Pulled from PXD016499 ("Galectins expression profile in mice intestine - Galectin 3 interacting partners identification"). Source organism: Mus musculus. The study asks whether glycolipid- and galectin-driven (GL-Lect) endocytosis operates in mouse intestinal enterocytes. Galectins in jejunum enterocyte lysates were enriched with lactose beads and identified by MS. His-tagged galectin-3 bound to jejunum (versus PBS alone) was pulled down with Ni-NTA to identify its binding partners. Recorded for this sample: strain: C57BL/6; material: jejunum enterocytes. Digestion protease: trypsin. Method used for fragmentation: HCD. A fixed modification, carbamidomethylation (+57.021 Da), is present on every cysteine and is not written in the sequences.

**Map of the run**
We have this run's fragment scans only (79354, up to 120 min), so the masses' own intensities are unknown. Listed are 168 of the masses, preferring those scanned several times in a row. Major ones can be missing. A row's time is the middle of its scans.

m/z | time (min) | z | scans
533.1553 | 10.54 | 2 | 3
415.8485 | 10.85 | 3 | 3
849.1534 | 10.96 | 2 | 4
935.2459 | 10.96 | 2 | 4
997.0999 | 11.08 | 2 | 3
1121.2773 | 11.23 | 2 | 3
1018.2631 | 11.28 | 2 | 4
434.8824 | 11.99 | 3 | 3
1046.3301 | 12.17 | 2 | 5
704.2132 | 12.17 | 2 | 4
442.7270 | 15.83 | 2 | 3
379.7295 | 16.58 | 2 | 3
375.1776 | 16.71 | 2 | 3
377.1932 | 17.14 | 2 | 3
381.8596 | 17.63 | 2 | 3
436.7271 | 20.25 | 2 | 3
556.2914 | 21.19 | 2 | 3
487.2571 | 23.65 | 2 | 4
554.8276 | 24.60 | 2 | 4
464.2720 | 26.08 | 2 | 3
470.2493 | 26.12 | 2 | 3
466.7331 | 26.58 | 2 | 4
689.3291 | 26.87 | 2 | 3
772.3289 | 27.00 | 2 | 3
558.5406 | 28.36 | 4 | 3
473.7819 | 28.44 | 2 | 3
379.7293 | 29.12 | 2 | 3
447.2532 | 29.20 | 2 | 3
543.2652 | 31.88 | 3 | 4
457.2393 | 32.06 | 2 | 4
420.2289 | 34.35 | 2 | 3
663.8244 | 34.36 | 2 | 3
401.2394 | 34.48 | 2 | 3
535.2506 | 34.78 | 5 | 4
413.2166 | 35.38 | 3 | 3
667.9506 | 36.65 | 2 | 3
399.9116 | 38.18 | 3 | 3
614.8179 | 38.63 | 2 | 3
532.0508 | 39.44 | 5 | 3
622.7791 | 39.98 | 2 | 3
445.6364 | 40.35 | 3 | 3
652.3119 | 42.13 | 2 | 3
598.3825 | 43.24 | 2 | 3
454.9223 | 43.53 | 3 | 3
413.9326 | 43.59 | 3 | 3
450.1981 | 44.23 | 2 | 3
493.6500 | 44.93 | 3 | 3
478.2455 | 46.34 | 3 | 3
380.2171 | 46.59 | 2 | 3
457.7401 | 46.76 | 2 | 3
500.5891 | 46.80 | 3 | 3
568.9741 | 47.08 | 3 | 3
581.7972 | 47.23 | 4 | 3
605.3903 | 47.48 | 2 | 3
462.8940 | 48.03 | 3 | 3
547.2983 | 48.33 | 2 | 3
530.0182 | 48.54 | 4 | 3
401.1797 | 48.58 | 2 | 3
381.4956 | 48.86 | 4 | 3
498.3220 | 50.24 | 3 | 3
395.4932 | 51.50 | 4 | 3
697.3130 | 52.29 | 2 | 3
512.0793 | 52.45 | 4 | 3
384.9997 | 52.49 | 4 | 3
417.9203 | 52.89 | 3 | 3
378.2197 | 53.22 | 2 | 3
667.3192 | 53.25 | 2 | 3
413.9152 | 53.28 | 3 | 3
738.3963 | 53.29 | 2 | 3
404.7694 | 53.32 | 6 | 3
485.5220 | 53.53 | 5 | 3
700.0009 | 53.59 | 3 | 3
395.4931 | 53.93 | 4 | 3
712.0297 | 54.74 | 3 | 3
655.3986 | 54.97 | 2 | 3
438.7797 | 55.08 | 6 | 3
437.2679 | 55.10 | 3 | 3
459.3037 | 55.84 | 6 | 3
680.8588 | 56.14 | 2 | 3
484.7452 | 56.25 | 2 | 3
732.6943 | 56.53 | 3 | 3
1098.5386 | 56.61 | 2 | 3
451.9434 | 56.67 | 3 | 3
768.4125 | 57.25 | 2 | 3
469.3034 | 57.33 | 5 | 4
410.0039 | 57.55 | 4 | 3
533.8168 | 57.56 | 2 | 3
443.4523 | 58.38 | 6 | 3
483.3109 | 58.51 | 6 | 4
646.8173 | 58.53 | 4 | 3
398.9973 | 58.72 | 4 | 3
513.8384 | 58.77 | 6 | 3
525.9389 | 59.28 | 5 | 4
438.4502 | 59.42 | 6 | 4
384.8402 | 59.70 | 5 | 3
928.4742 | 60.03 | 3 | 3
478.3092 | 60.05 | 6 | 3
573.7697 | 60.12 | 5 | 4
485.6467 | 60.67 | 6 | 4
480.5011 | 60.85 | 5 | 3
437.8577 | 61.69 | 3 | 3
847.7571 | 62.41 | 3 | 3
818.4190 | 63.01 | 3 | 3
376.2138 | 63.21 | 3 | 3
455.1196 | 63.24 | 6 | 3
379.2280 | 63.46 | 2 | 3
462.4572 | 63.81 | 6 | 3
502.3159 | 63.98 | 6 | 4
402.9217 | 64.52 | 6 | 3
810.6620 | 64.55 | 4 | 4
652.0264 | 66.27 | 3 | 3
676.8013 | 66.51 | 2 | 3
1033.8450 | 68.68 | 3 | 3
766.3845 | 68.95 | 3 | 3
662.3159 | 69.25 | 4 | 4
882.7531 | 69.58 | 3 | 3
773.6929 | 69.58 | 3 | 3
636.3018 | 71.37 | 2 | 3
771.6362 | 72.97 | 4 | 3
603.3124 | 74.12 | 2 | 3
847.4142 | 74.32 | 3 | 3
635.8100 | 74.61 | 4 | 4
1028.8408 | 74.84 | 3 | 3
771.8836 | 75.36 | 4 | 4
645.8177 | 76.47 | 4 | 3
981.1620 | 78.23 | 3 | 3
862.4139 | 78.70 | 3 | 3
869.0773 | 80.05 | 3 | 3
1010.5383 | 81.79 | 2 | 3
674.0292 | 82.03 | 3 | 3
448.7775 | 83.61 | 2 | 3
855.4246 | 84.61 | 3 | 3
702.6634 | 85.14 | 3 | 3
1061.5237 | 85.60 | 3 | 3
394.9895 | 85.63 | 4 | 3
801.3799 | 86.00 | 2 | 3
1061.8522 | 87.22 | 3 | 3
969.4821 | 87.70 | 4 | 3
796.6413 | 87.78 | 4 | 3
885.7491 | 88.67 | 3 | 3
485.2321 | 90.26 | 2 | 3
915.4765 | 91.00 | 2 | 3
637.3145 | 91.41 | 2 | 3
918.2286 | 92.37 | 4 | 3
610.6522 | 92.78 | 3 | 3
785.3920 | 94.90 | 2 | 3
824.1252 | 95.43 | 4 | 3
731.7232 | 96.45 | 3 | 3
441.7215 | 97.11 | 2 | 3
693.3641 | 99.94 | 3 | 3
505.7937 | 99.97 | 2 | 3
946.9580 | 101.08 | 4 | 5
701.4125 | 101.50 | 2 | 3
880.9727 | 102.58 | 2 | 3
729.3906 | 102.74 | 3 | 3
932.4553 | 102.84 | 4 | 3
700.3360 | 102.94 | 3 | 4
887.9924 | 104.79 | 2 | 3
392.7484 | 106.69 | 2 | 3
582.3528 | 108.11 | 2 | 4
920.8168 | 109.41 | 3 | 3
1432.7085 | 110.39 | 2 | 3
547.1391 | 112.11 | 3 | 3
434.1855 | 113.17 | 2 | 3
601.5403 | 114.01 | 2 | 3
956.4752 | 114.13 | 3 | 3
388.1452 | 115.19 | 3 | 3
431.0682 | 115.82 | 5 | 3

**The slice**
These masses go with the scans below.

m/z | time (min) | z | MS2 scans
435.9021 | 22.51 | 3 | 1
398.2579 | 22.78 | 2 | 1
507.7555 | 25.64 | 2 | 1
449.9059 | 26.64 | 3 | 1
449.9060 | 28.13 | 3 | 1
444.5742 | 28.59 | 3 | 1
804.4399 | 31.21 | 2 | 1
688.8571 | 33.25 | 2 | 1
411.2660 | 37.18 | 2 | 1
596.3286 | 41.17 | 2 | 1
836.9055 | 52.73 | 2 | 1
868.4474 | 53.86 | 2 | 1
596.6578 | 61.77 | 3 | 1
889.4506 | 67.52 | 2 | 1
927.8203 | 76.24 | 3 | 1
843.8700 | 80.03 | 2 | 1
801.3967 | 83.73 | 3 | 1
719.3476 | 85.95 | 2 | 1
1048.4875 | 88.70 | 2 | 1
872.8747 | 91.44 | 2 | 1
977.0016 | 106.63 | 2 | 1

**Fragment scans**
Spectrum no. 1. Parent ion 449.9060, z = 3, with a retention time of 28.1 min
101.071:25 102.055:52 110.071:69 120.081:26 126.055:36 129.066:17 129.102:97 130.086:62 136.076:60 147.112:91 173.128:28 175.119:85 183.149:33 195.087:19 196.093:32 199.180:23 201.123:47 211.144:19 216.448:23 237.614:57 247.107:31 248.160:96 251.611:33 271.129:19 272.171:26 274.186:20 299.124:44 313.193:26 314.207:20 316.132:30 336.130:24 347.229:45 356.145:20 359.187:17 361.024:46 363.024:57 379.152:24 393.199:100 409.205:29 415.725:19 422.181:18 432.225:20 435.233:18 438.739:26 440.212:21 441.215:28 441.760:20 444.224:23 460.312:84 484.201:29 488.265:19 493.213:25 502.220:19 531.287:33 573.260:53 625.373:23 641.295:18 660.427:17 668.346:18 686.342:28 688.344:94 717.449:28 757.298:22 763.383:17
Likeliest peptide: [+42.0106]-HHGQEGSILVTK (0.80); else something unlisted (0.20)
Marked peaks:
101.071  imm Q
102.055  imm E
110.071  imm H
129.102  y1-H2O
130.086  y1-NH3
147.112  y1
248.160  y2
251.611  b4 2+
299.124  b2-H2O
314.207  internal SIL
316.132  b5 2+
336.130  b6-NH3 2+
347.229  y3
356.145  b3-H2O
379.152  b7-H2O 2+
444.224  parent-NH3 3+
460.312  y4
484.201  b4-H2O
660.427  y6
717.449  y7
757.298  b7-H2O

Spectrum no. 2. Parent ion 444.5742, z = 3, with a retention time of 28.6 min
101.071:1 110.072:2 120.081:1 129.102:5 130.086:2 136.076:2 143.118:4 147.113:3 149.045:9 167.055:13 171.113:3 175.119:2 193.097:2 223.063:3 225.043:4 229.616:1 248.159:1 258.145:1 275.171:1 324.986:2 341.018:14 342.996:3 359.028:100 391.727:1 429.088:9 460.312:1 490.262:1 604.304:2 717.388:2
Likeliest peptide: [+26.0157]-HHGQEGSILVTK (0.35); else something unlisted (0.65)
Marked peaks:
101.071  imm Q
110.072  imm H
129.102  y1-H2O
130.086  y1-NH3
147.113  y1
248.159  y2
460.312  y4

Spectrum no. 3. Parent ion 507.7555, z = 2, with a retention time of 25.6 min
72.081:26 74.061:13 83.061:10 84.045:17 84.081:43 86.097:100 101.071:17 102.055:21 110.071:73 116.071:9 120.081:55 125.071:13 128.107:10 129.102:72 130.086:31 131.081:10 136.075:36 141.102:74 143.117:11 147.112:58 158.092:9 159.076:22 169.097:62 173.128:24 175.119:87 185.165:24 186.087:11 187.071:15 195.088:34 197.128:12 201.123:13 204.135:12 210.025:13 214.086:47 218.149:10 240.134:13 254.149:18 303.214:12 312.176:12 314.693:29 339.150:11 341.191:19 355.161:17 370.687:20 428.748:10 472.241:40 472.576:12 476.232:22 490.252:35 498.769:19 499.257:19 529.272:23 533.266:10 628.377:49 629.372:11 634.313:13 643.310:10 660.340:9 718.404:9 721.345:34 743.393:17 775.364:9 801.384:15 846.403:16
Likeliest peptide: [+26.0157]-AAADFATHGK (0.70); else something unlisted (0.30)
Marked peaks:
74.061  imm T
84.081  imm K-NH3
110.071  imm H
120.081  imm F
129.102  y1-H2O
130.086  y1-NH3
141.102  a2
147.112  y1
169.097  b2
204.135  y2
240.134  b3
341.191  y3
355.161  b4
643.310  y6-NH3
660.340  y6
775.364  y7
846.403  y8

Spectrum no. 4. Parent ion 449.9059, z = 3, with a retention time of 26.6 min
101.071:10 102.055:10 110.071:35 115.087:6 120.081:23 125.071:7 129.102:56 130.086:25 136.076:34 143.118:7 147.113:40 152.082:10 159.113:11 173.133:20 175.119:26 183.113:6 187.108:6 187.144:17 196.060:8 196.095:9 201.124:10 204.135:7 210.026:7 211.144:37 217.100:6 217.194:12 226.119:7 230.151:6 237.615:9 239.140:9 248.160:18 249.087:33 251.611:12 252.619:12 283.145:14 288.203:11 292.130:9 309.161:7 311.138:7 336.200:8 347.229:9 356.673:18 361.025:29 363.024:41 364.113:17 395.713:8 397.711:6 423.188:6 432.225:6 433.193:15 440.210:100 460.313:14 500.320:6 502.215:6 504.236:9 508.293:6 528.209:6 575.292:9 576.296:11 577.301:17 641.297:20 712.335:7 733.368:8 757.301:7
Likeliest peptide: [+42.0106]-HHGQEGSILVTK (0.35); else something unlisted (0.65)
Marked peaks:
101.071  imm Q
102.055  imm E
110.071  imm H
129.102  y1-H2O
130.086  y1-NH3
147.113  y1
152.082  a1
230.151  y2-H2O
248.160  y2
251.611  b4 2+
347.229  y3
460.313  y4
502.215  b4
757.301  b7-H2O

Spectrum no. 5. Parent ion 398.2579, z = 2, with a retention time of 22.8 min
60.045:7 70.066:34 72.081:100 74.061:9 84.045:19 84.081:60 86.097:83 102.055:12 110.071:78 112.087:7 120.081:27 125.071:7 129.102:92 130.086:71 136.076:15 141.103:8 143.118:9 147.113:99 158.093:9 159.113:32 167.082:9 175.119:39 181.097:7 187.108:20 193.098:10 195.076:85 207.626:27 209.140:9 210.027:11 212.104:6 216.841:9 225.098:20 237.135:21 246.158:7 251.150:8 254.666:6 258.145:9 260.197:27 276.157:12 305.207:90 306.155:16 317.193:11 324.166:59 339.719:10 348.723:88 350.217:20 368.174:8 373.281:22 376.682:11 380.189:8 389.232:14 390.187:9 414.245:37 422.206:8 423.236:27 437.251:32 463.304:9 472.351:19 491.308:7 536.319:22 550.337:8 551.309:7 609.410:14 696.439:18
Likeliest peptide: VSHVIIK (0.99)
Marked peaks:
60.045  imm S
72.081  imm V
84.081  imm K-NH3
86.097  imm L/I
110.071  imm H
129.102  y1-H2O
130.086  y1-NH3
147.113  y1
159.113  a2
187.108  b2
209.140  internal HV-CO
225.098  internal SH
237.135  internal HV
260.197  y2
305.207  y5 2+
306.155  b3-H2O
324.166  b3
339.719  y6-H2O 2+
348.723  y6 2+
350.217  internal HVI
373.281  y3
423.236  b4
437.251  internal SHVI
463.304  internal HVII
472.351  y4
536.319  b5
609.410  y5
696.439  y6

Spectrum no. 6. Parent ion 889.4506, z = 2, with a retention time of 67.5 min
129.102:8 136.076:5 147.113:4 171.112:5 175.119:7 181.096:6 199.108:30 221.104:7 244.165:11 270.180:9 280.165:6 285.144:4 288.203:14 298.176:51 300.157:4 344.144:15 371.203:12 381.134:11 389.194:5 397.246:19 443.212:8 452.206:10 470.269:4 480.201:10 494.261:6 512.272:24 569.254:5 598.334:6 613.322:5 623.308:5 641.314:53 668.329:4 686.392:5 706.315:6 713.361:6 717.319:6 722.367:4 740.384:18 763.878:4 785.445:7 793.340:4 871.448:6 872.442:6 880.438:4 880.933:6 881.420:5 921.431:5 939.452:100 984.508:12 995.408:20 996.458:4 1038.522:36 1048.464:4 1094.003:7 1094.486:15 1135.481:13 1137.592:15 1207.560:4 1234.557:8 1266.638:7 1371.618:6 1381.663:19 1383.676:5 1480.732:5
Likeliest peptide: [+42.0106]-VGVVDEVVPEDQVHSK (0.85); else something unlisted (0.15)
Marked peaks:
129.102  y1-H2O
147.113  y1
171.112  a2
181.096  b2-H2O
199.108  b2
270.180  a3
280.165  b3-H2O
298.176  b3
344.144  internal VDE
371.203  y3
397.246  b4
443.212  internal VVDE
470.269  y4
494.261  b5-H2O
512.272  b5
569.254  internal PEDQV
598.334  y5
613.322  a6
623.308  b6-H2O
641.314  b6
706.315  internal PEDQVH
713.361  y6
722.367  b7-H2O
740.384  b7
763.878  b14-H2O 2+
880.438  parent-H2O 2+
880.933  parent-NH3 2+
921.431  y8-H2O
939.452  y8
1038.522  y9
1137.592  y10
1266.638  y11
1381.663  y12
1480.732  y13

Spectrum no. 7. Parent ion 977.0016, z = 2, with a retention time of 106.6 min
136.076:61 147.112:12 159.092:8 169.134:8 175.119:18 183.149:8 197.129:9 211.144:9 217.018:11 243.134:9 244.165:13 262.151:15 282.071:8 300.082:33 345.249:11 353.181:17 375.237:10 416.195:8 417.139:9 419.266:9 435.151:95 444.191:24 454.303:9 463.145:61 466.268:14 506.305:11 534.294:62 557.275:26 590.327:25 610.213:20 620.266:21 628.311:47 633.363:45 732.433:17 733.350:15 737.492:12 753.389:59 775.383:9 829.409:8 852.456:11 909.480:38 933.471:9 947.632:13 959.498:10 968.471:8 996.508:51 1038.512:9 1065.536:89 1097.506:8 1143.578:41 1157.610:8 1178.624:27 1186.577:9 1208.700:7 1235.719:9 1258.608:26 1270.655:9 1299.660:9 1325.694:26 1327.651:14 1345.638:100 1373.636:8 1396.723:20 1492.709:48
Likeliest peptide: [+42.0106]-LGACLAFLPEAFDFIAR (0.85); else something unlisted (0.15)
Marked peaks:
175.119  y1
416.195  a4
444.191  b4
506.305  y4
557.275  b5
628.311  b6
775.383  b7
968.471  y8
1065.536  y9
1178.624  y10
1325.694  y11
1396.723  y12

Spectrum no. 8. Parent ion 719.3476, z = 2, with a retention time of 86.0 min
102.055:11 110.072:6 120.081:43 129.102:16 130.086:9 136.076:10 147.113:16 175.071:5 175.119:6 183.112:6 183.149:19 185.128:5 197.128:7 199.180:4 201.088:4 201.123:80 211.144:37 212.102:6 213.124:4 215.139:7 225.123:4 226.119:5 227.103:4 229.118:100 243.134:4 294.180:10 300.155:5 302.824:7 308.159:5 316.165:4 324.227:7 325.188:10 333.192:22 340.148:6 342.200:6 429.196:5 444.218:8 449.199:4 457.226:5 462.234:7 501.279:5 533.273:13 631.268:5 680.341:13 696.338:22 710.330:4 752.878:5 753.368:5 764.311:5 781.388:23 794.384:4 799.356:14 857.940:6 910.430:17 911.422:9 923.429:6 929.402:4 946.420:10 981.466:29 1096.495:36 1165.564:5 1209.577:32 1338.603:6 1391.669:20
Likeliest peptide: VELDAETFAEWK (0.99)
Marked peaks:
102.055  imm E
120.081  imm F
129.102  y1-H2O
130.086  y1-NH3
147.113  y1
201.088  internal AE
201.123  a2
215.139  internal EL-CO
225.123  internal EL-H2O
229.118  b2
243.134  internal EL
300.155  internal LDA
316.165  y2-NH3
333.192  y2
342.200  b3
429.196  internal ELDA
449.199  internal AETF
457.226  b4
462.234  y3
533.273  y4
680.341  y5
781.388  y6
910.430  y7
981.466  y8
1096.495  y9
1209.577  y10
Likely also present: DSENKGPAFVNPLIPENKEEEELFK/4 at m/z 719.11, with y2 294.180, b6 631.268, b8 799.356, y7 923.429, b9 946.420, y11 1391.669

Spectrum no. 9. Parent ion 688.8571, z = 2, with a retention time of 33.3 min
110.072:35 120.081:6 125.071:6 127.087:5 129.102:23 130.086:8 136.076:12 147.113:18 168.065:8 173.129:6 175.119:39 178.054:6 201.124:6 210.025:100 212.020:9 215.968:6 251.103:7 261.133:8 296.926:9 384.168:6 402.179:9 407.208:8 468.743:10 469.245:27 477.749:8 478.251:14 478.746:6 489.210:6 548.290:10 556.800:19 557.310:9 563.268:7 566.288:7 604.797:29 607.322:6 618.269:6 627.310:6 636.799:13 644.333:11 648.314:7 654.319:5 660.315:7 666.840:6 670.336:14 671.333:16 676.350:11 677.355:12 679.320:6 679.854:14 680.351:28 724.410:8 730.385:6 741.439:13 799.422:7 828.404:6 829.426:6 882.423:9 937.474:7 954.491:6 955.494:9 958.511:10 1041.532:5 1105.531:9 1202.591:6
Likeliest peptide: YTHSFPEALRR (0.99)
Marked peaks:
110.072  imm H
120.081  imm F
136.076  imm Y
175.119  y1
384.168  b3-H2O
402.179  b3
489.210  b4
548.290  y9-NH3 2+
556.800  y9 2+
607.322  y10 2+
618.269  b5-H2O
679.854  parent-H2O 2+
680.351  parent-NH3 2+
724.410  y6-NH3
741.439  y6
958.511  y8-NH3
1202.591  b10

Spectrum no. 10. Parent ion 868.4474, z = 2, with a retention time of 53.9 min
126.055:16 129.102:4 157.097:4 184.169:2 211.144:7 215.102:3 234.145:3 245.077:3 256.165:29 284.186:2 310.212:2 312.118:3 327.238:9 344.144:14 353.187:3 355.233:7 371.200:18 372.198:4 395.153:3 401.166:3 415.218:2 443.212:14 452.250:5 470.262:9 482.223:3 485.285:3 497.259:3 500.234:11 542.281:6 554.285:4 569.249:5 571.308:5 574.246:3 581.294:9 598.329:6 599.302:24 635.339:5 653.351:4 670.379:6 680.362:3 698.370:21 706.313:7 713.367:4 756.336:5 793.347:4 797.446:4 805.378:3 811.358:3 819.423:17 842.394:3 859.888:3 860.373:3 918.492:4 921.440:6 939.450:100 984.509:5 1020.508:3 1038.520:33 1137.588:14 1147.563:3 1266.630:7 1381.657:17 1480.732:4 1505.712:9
Against scan 6, this peptide measures about 42.01 Da lighter. Recurring here: that scan's y3, y5, y8, y9, y10, y12 and y13. Shifted by that mass: scan 6's b2 to 157.097, b3 to 256.165, b4 to 355.233, b5 to 470.262, b6 to 599.302.
Likeliest peptide: VGVVDEVVPEDQVHSK (0.99)
Marked peaks:
129.102  a2
157.097  b2
215.102  internal VD
234.145  y2
245.077  internal DE
256.165  b3
327.238  a4
344.144  internal VDE
355.233  b4
371.200  y3
443.212  internal VVDE
452.250  b5-H2O
470.262  b5
571.308  a6
581.294  b6-H2O
598.329  y5
599.302  b6
670.379  a7
680.362  b7-H2O
698.370  b7
706.313  internal PEDQVH
797.446  b8
842.394  y7
921.440  y8-H2O
939.450  y8
1020.508  y9-H2O
1038.520  y9
1137.588  y10
1266.630  b12
1381.657  y12
1480.732  y13

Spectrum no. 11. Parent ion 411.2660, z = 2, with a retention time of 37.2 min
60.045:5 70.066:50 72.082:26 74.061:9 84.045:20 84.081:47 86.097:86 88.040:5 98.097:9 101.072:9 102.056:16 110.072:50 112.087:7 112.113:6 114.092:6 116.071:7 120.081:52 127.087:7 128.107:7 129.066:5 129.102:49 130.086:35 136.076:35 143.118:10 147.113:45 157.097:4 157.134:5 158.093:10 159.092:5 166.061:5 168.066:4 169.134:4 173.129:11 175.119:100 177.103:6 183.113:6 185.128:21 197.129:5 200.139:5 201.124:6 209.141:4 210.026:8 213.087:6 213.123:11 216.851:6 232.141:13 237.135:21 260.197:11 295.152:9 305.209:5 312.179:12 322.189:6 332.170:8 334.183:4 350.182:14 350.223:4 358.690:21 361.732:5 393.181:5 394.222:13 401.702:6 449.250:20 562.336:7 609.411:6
Against scan 5, this peptide measures about 26.02 Da heavier. The peaks in common include that scan's y1, y2, y5 and y5 2+. Moved by the same mass: scan 5's b2 to 213.123, b3 to 350.182, b4 to 449.250, b5 to 562.336.
Likeliest peptide: [+26.0157]-VSHVIIK (0.60); else something unlisted (0.40)
Marked peaks:
60.045  imm S
72.082  imm V
84.081  imm K-NH3
86.097  imm L/I
98.097  a1
110.072  imm H
129.102  y1-H2O
130.086  y1-NH3
147.113  y1
185.128  a2
213.123  b2
260.197  y2
305.209  y5 2+
322.189  a3
332.170  b3-H2O
350.182  b3
449.250  b4
562.336  b5
609.411  y5

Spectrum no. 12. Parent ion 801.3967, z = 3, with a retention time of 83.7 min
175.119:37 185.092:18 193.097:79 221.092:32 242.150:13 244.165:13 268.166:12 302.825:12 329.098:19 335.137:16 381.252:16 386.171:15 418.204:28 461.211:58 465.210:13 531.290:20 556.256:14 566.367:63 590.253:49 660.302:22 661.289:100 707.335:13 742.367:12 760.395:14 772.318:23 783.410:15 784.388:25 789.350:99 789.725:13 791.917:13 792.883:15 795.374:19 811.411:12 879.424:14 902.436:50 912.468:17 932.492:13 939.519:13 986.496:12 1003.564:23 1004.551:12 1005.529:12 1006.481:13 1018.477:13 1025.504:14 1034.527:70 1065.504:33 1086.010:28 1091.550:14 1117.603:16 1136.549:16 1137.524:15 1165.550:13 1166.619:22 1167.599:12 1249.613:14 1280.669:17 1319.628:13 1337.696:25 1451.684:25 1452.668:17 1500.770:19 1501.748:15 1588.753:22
Likeliest peptide: GYNPGLLVHSDLAYLQAEGGGDR (0.99)
Marked peaks:
175.119  y1
193.097  a2
221.092  b2
242.150  internal LQ
268.166  internal PGL
335.137  b3
381.252  internal PGLL
386.171  y4-H2O
461.211  y5
590.253  y6
661.289  y7
742.367  b14-NH3 2+
772.318  y8-NH3
789.350  y8
902.436  y9
1034.527  y20 2+
1065.504  y10
1091.550  y21 2+
1136.549  y11
1249.613  y12
1337.696  b13
1451.684  y14
1500.770  b14
1588.753  y15

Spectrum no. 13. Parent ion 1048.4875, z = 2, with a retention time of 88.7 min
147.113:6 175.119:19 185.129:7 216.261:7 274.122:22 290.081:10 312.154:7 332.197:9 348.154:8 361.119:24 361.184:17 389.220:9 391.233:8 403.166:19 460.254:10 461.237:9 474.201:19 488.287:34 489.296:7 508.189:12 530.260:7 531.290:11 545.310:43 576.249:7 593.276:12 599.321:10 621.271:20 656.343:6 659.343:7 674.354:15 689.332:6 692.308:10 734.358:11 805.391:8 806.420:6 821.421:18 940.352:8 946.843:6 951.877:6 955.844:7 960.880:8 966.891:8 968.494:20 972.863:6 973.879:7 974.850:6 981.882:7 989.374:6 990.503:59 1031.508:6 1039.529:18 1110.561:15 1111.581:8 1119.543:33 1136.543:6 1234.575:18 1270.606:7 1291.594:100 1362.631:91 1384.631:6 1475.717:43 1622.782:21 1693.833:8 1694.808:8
Likeliest peptide: LCEAFLAGDEPSFQAVADR (0.99)
Marked peaks:
175.119  y1
185.129  internal LA
274.122  b2
290.081  internal CE
332.197  internal AFL
348.154  internal EAF
361.119  internal CEA
361.184  y3
389.220  internal FLAG
403.166  b3
460.254  y4
461.237  internal EAFL
474.201  b4
508.189  internal CEAF
531.290  y5
593.276  a5
621.271  b5
659.343  y6
734.358  b6
805.391  b7
806.420  y7
990.503  y9
1119.543  y10
1234.575  y11
1291.594  y12
1362.631  y13
1475.717  y14
1622.782  y15
1693.833  y16

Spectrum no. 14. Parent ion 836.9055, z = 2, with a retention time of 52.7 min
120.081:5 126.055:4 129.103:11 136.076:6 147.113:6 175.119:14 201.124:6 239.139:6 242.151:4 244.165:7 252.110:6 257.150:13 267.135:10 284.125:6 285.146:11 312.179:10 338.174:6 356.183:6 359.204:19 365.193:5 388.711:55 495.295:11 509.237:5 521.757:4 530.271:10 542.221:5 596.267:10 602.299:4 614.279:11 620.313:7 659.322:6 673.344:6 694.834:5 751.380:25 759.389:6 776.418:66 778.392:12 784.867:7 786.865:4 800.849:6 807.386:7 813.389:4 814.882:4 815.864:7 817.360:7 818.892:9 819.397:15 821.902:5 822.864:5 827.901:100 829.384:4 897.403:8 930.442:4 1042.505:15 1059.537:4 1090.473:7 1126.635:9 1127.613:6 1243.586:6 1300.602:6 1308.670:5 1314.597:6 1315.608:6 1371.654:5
Likeliest peptide: [+42.0106]-ELAGGGSPADGGFRPSR (0.80); else something unlisted (0.20)
Marked peaks:
120.081  imm F
175.119  y1
242.151  internal LAG
257.150  a2
267.135  b2-H2O
284.125  internal PAD
285.146  b2
338.174  b3-H2O
356.183  b3
359.204  y3
509.237  b6-H2O
521.757  y10-NH3 2+
530.271  y10 2+
596.267  b7-H2O
602.299  y12 2+
614.279  b7
659.322  y14 2+
694.834  y15 2+
751.380  y16 2+
759.389  y7-NH3
776.418  y7
827.901  parent-H2O 2+
897.403  b10
1042.505  y10-NH3
1059.537  y10
1243.586  y13-NH3
1300.602  y14-NH3
1314.597  b14
1315.608  b14 isotope
1371.654  y15-NH3

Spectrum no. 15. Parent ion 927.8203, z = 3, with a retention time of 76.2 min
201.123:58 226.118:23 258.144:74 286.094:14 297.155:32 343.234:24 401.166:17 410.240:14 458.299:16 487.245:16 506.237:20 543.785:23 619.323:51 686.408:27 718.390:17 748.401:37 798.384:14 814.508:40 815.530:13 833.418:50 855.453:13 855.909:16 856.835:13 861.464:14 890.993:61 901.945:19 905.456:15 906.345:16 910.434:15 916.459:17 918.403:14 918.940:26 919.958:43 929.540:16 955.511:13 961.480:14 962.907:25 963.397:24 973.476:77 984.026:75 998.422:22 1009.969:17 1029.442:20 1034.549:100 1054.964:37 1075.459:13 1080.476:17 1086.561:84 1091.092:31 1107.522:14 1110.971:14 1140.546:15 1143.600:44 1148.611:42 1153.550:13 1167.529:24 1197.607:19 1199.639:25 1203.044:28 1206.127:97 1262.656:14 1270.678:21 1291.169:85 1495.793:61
Likeliest peptide: TVGIDDLTGEPLIQREDDKPETVIK (0.99)
Marked peaks:
201.123  b2
258.144  b3
401.166  internal GIDD
686.408  y6
814.508  y7
890.993  y15 2+
955.511  y16 2+
984.026  y17 2+
1034.549  y18 2+
1091.092  y19 2+
1148.611  y20 2+
1197.607  y21-NH3 2+
1206.127  y21 2+
1262.656  y22 2+
1291.169  y23 2+

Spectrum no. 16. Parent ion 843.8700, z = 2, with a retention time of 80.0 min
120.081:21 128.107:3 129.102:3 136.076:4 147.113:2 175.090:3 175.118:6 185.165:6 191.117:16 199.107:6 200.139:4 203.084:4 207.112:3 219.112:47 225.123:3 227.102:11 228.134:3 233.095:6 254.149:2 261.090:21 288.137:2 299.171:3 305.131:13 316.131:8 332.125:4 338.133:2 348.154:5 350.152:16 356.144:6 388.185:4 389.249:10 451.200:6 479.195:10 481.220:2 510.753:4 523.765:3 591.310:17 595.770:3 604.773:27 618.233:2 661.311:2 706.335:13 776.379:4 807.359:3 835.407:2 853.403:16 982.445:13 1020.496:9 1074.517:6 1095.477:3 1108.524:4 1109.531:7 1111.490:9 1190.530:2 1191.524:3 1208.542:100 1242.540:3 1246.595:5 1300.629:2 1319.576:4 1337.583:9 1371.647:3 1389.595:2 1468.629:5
Likeliest peptide: FAMEPEEFDSDTLR (0.99)
Marked peaks:
120.081  imm F
175.090  internal AM-CO
175.118  y1
191.117  a2
199.107  internal EP-CO
203.084  internal AM
219.112  b2
227.102  internal EP
233.095  internal ME-CO
261.090  internal ME
332.125  internal AME
338.133  internal EPE-H2O
350.152  b3
356.144  internal EPE
389.249  y3
451.200  a4
479.195  b4
591.310  y5
595.770  y10-H2O 2+
604.773  y10 2+
706.335  y6
853.403  y7
982.445  y8
1111.490  y9
1190.530  y10-H2O
1191.524  y10-NH3
1208.542  y10
1319.576  y11-H2O
1337.583  y11
1468.629  y12

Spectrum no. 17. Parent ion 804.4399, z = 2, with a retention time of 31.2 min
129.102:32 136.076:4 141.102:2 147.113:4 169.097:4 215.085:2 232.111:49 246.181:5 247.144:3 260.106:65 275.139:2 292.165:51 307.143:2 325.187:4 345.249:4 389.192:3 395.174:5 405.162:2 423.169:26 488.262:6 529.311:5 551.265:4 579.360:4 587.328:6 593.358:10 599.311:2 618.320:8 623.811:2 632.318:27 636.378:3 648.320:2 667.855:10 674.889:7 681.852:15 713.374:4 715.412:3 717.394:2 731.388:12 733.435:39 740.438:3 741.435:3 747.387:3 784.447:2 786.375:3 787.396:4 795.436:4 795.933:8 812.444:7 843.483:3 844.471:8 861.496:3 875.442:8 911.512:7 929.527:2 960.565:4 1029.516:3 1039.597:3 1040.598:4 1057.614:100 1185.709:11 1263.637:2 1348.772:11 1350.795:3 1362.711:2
Likeliest peptide: CVYKPVQPGPHVVK (0.99)
Marked peaks:
129.102  y1-H2O
136.076  imm Y
147.113  y1
232.111  a2
246.181  y2
260.106  b2
292.165  internal YK
325.187  internal PVQ
345.249  y3
389.192  internal PGPH
395.174  a3
405.162  b3-H2O
423.169  b3
488.262  internal PGPHV
529.311  y10 2+
551.265  b4
579.360  y5
587.328  internal PGPHVV
593.358  y11 2+
623.811  b11-NH3 2+
632.318  b11 2+
636.378  y6
648.320  b5
674.889  y12 2+
681.852  b12 2+
731.388  b13 2+
733.435  y7
747.387  b6
795.436  parent-H2O 2+
795.933  parent-NH3 2+
844.471  y8-NH3
861.496  y8
875.442  b7
960.565  y9
1029.516  b9
1057.614  y10
1185.709  y11
1263.637  b11
1348.772  y12

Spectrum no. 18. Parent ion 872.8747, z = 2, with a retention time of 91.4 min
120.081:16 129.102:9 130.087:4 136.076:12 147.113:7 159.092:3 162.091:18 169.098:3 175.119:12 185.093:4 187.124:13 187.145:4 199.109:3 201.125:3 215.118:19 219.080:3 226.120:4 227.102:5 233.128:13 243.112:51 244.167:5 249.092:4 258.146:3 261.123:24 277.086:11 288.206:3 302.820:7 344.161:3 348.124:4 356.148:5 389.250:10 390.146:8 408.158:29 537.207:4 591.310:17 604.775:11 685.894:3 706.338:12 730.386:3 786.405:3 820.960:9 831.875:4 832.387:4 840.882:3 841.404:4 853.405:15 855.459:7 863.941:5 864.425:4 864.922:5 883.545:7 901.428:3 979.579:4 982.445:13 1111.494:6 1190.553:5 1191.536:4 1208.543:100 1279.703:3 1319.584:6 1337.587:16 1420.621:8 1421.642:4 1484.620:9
Relative to scan 16, this peptide measures about 58.01 Da heavier. Recurring here: that scan's y5, y6, y7, y8, y9, y10, y10 2+ and y11. Shifted by that mass: that scan's b3 to 408.158.
Likeliest peptide: [+42.0106]-FAM[+15.9949]EPEEFDSDTLR (0.80); else something unlisted (0.20)
Marked peaks:
120.081  imm F
162.091  a1
175.119  y1
199.109  internal EP-CO
219.080  internal AM[+15.9949]
227.102  internal EP
233.128  a2
243.112  b2-H2O
249.092  internal M[+15.9949]E-CO
261.123  b2
277.086  internal M[+15.9949]E
288.206  y2
344.161  b3-CH4SO
348.124  internal AM[+15.9949]E
356.148  internal EPE
389.250  y3
390.146  b3-H2O
408.158  b3
591.310  y5
604.775  y10 2+
706.338  y6
853.405  y7
982.445  y8
1111.494  y9
1208.543  y10
1319.584  y11-H2O
1337.587  y11
1420.621  y12-CH4SO
1484.620  y12

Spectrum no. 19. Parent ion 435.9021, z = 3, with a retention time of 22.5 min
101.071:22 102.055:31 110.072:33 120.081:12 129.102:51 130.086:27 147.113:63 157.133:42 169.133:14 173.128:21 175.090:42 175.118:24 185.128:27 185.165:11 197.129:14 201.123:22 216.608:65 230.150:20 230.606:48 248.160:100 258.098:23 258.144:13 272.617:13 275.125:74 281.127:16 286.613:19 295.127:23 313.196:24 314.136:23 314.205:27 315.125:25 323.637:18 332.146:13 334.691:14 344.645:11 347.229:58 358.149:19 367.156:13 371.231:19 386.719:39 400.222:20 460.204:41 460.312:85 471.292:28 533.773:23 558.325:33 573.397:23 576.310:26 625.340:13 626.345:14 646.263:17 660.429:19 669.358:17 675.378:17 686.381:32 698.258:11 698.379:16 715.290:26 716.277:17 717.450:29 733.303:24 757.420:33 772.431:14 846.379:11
Likeliest peptide: HHGQEGSILVTK (0.99)
Marked peaks:
101.071  imm Q
102.055  imm E
110.072  imm H
129.102  y1-H2O
130.086  y1-NH3
147.113  y1
173.128  internal SI-CO
201.123  internal SI
230.150  y2-H2O
230.606  b4 2+
248.160  y2
258.144  internal GSI
275.125  b2
286.613  b5-NH3 2+
295.127  b5 2+
314.136  b3-H2O
314.205  internal SIL
315.125  b6-NH3 2+
323.637  b6 2+
332.146  b3
347.229  y3
358.149  b7-H2O 2+
367.156  b7 2+
371.231  internal GSIL
460.204  b4
460.312  y4
573.397  y5
576.310  y11-NH3 2+
646.263  b6
660.429  y6
715.290  b7-H2O
716.277  b7-NH3
717.450  y7
733.303  b7
846.379  b8

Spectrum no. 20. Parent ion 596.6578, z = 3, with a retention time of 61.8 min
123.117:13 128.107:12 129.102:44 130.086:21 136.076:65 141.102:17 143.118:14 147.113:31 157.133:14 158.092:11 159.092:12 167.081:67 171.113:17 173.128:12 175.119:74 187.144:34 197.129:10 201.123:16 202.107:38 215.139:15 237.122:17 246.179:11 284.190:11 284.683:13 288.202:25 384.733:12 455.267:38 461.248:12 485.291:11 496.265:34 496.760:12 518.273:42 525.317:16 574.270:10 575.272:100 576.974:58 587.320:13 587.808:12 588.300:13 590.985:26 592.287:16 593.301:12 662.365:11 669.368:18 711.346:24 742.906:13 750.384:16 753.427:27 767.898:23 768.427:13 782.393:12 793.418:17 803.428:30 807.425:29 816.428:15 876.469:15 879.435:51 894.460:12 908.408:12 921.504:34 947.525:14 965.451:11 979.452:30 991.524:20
Likeliest peptide: [+26.0157]-RASALIDRPAPYFER (0.55); else something unlisted (0.45)
Marked peaks:
136.076  imm Y
158.092  y1-NH3
175.119  y1
455.267  b8 2+
518.273  y8 2+
525.317  b5
590.985  parent-NH3 3+
669.368  b12 2+
711.346  y5
742.906  b13 2+
753.427  b7
767.898  y13 2+
803.428  y14 2+
807.425  b14 2+
879.435  y7

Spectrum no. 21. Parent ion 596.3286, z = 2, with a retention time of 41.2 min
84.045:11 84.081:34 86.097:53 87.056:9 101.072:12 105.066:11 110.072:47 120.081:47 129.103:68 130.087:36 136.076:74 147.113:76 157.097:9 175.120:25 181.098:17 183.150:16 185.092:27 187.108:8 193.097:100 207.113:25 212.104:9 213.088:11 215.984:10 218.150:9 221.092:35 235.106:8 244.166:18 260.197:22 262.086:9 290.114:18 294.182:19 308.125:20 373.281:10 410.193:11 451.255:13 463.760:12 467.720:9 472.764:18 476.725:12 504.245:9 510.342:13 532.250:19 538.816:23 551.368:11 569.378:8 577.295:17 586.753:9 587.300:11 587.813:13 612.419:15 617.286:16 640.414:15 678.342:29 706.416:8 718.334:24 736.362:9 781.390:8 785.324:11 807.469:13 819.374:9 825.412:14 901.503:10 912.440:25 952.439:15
Likeliest peptide: DPNNQLHIIK (0.99)
Marked peaks:
84.045  imm Q-NH3
84.081  imm K-NH3
86.097  imm L/I
87.056  imm N
101.072  imm Q
110.072  imm H
129.103  y1-H2O
130.087  y1-NH3
147.113  y1
185.092  a2
213.088  b2
260.197  y2
373.281  y3
410.193  b7 2+
510.342  y4
538.816  y9 2+
587.813  parent-NH3 2+
819.374  b7

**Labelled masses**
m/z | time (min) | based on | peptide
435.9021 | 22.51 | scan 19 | HHGQEGSILVTK
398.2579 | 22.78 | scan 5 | VSHVIIK
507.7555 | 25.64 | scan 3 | [+26.0157]-AAADFATHGK (uncertain)
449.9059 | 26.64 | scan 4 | [+42.0106]-HHGQEGSILVTK (only a guess)
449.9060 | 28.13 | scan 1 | [+42.0106]-HHGQEGSILVTK (uncertain)
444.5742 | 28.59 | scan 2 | [+26.0157]-HHGQEGSILVTK (only a guess)
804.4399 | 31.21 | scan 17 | CVYKPVQPGPHVVK
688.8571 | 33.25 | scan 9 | YTHSFPEALRR
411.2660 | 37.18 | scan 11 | [+26.0157]-VSHVIIK (uncertain)
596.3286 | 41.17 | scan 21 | DPNNQLHIIK
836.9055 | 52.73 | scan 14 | [+42.0106]-ELAGGGSPADGGFRPSR (uncertain)
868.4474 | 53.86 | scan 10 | VGVVDEVVPEDQVHSK
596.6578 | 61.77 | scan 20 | [+26.0157]-RASALIDRPAPYFER (uncertain)
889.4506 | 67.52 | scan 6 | [+42.0106]-VGVVDEVVPEDQVHSK
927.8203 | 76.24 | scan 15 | TVGIDDLTGEPLIQREDDKPETVIK
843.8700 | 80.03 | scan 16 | FAMEPEEFDSDTLR
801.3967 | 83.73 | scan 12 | GYNPGLLVHSDLAYLQAEGGGDR
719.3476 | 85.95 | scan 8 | VELDAETFAEWK
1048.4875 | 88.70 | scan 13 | LCEAFLAGDEPSFQAVADR
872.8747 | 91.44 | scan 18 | [+42.0106]-FAM[+15.9949]EPEEFDSDTLR (uncertain)
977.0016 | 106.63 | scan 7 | [+42.0106]-LGACLAFLPEAFDFIAR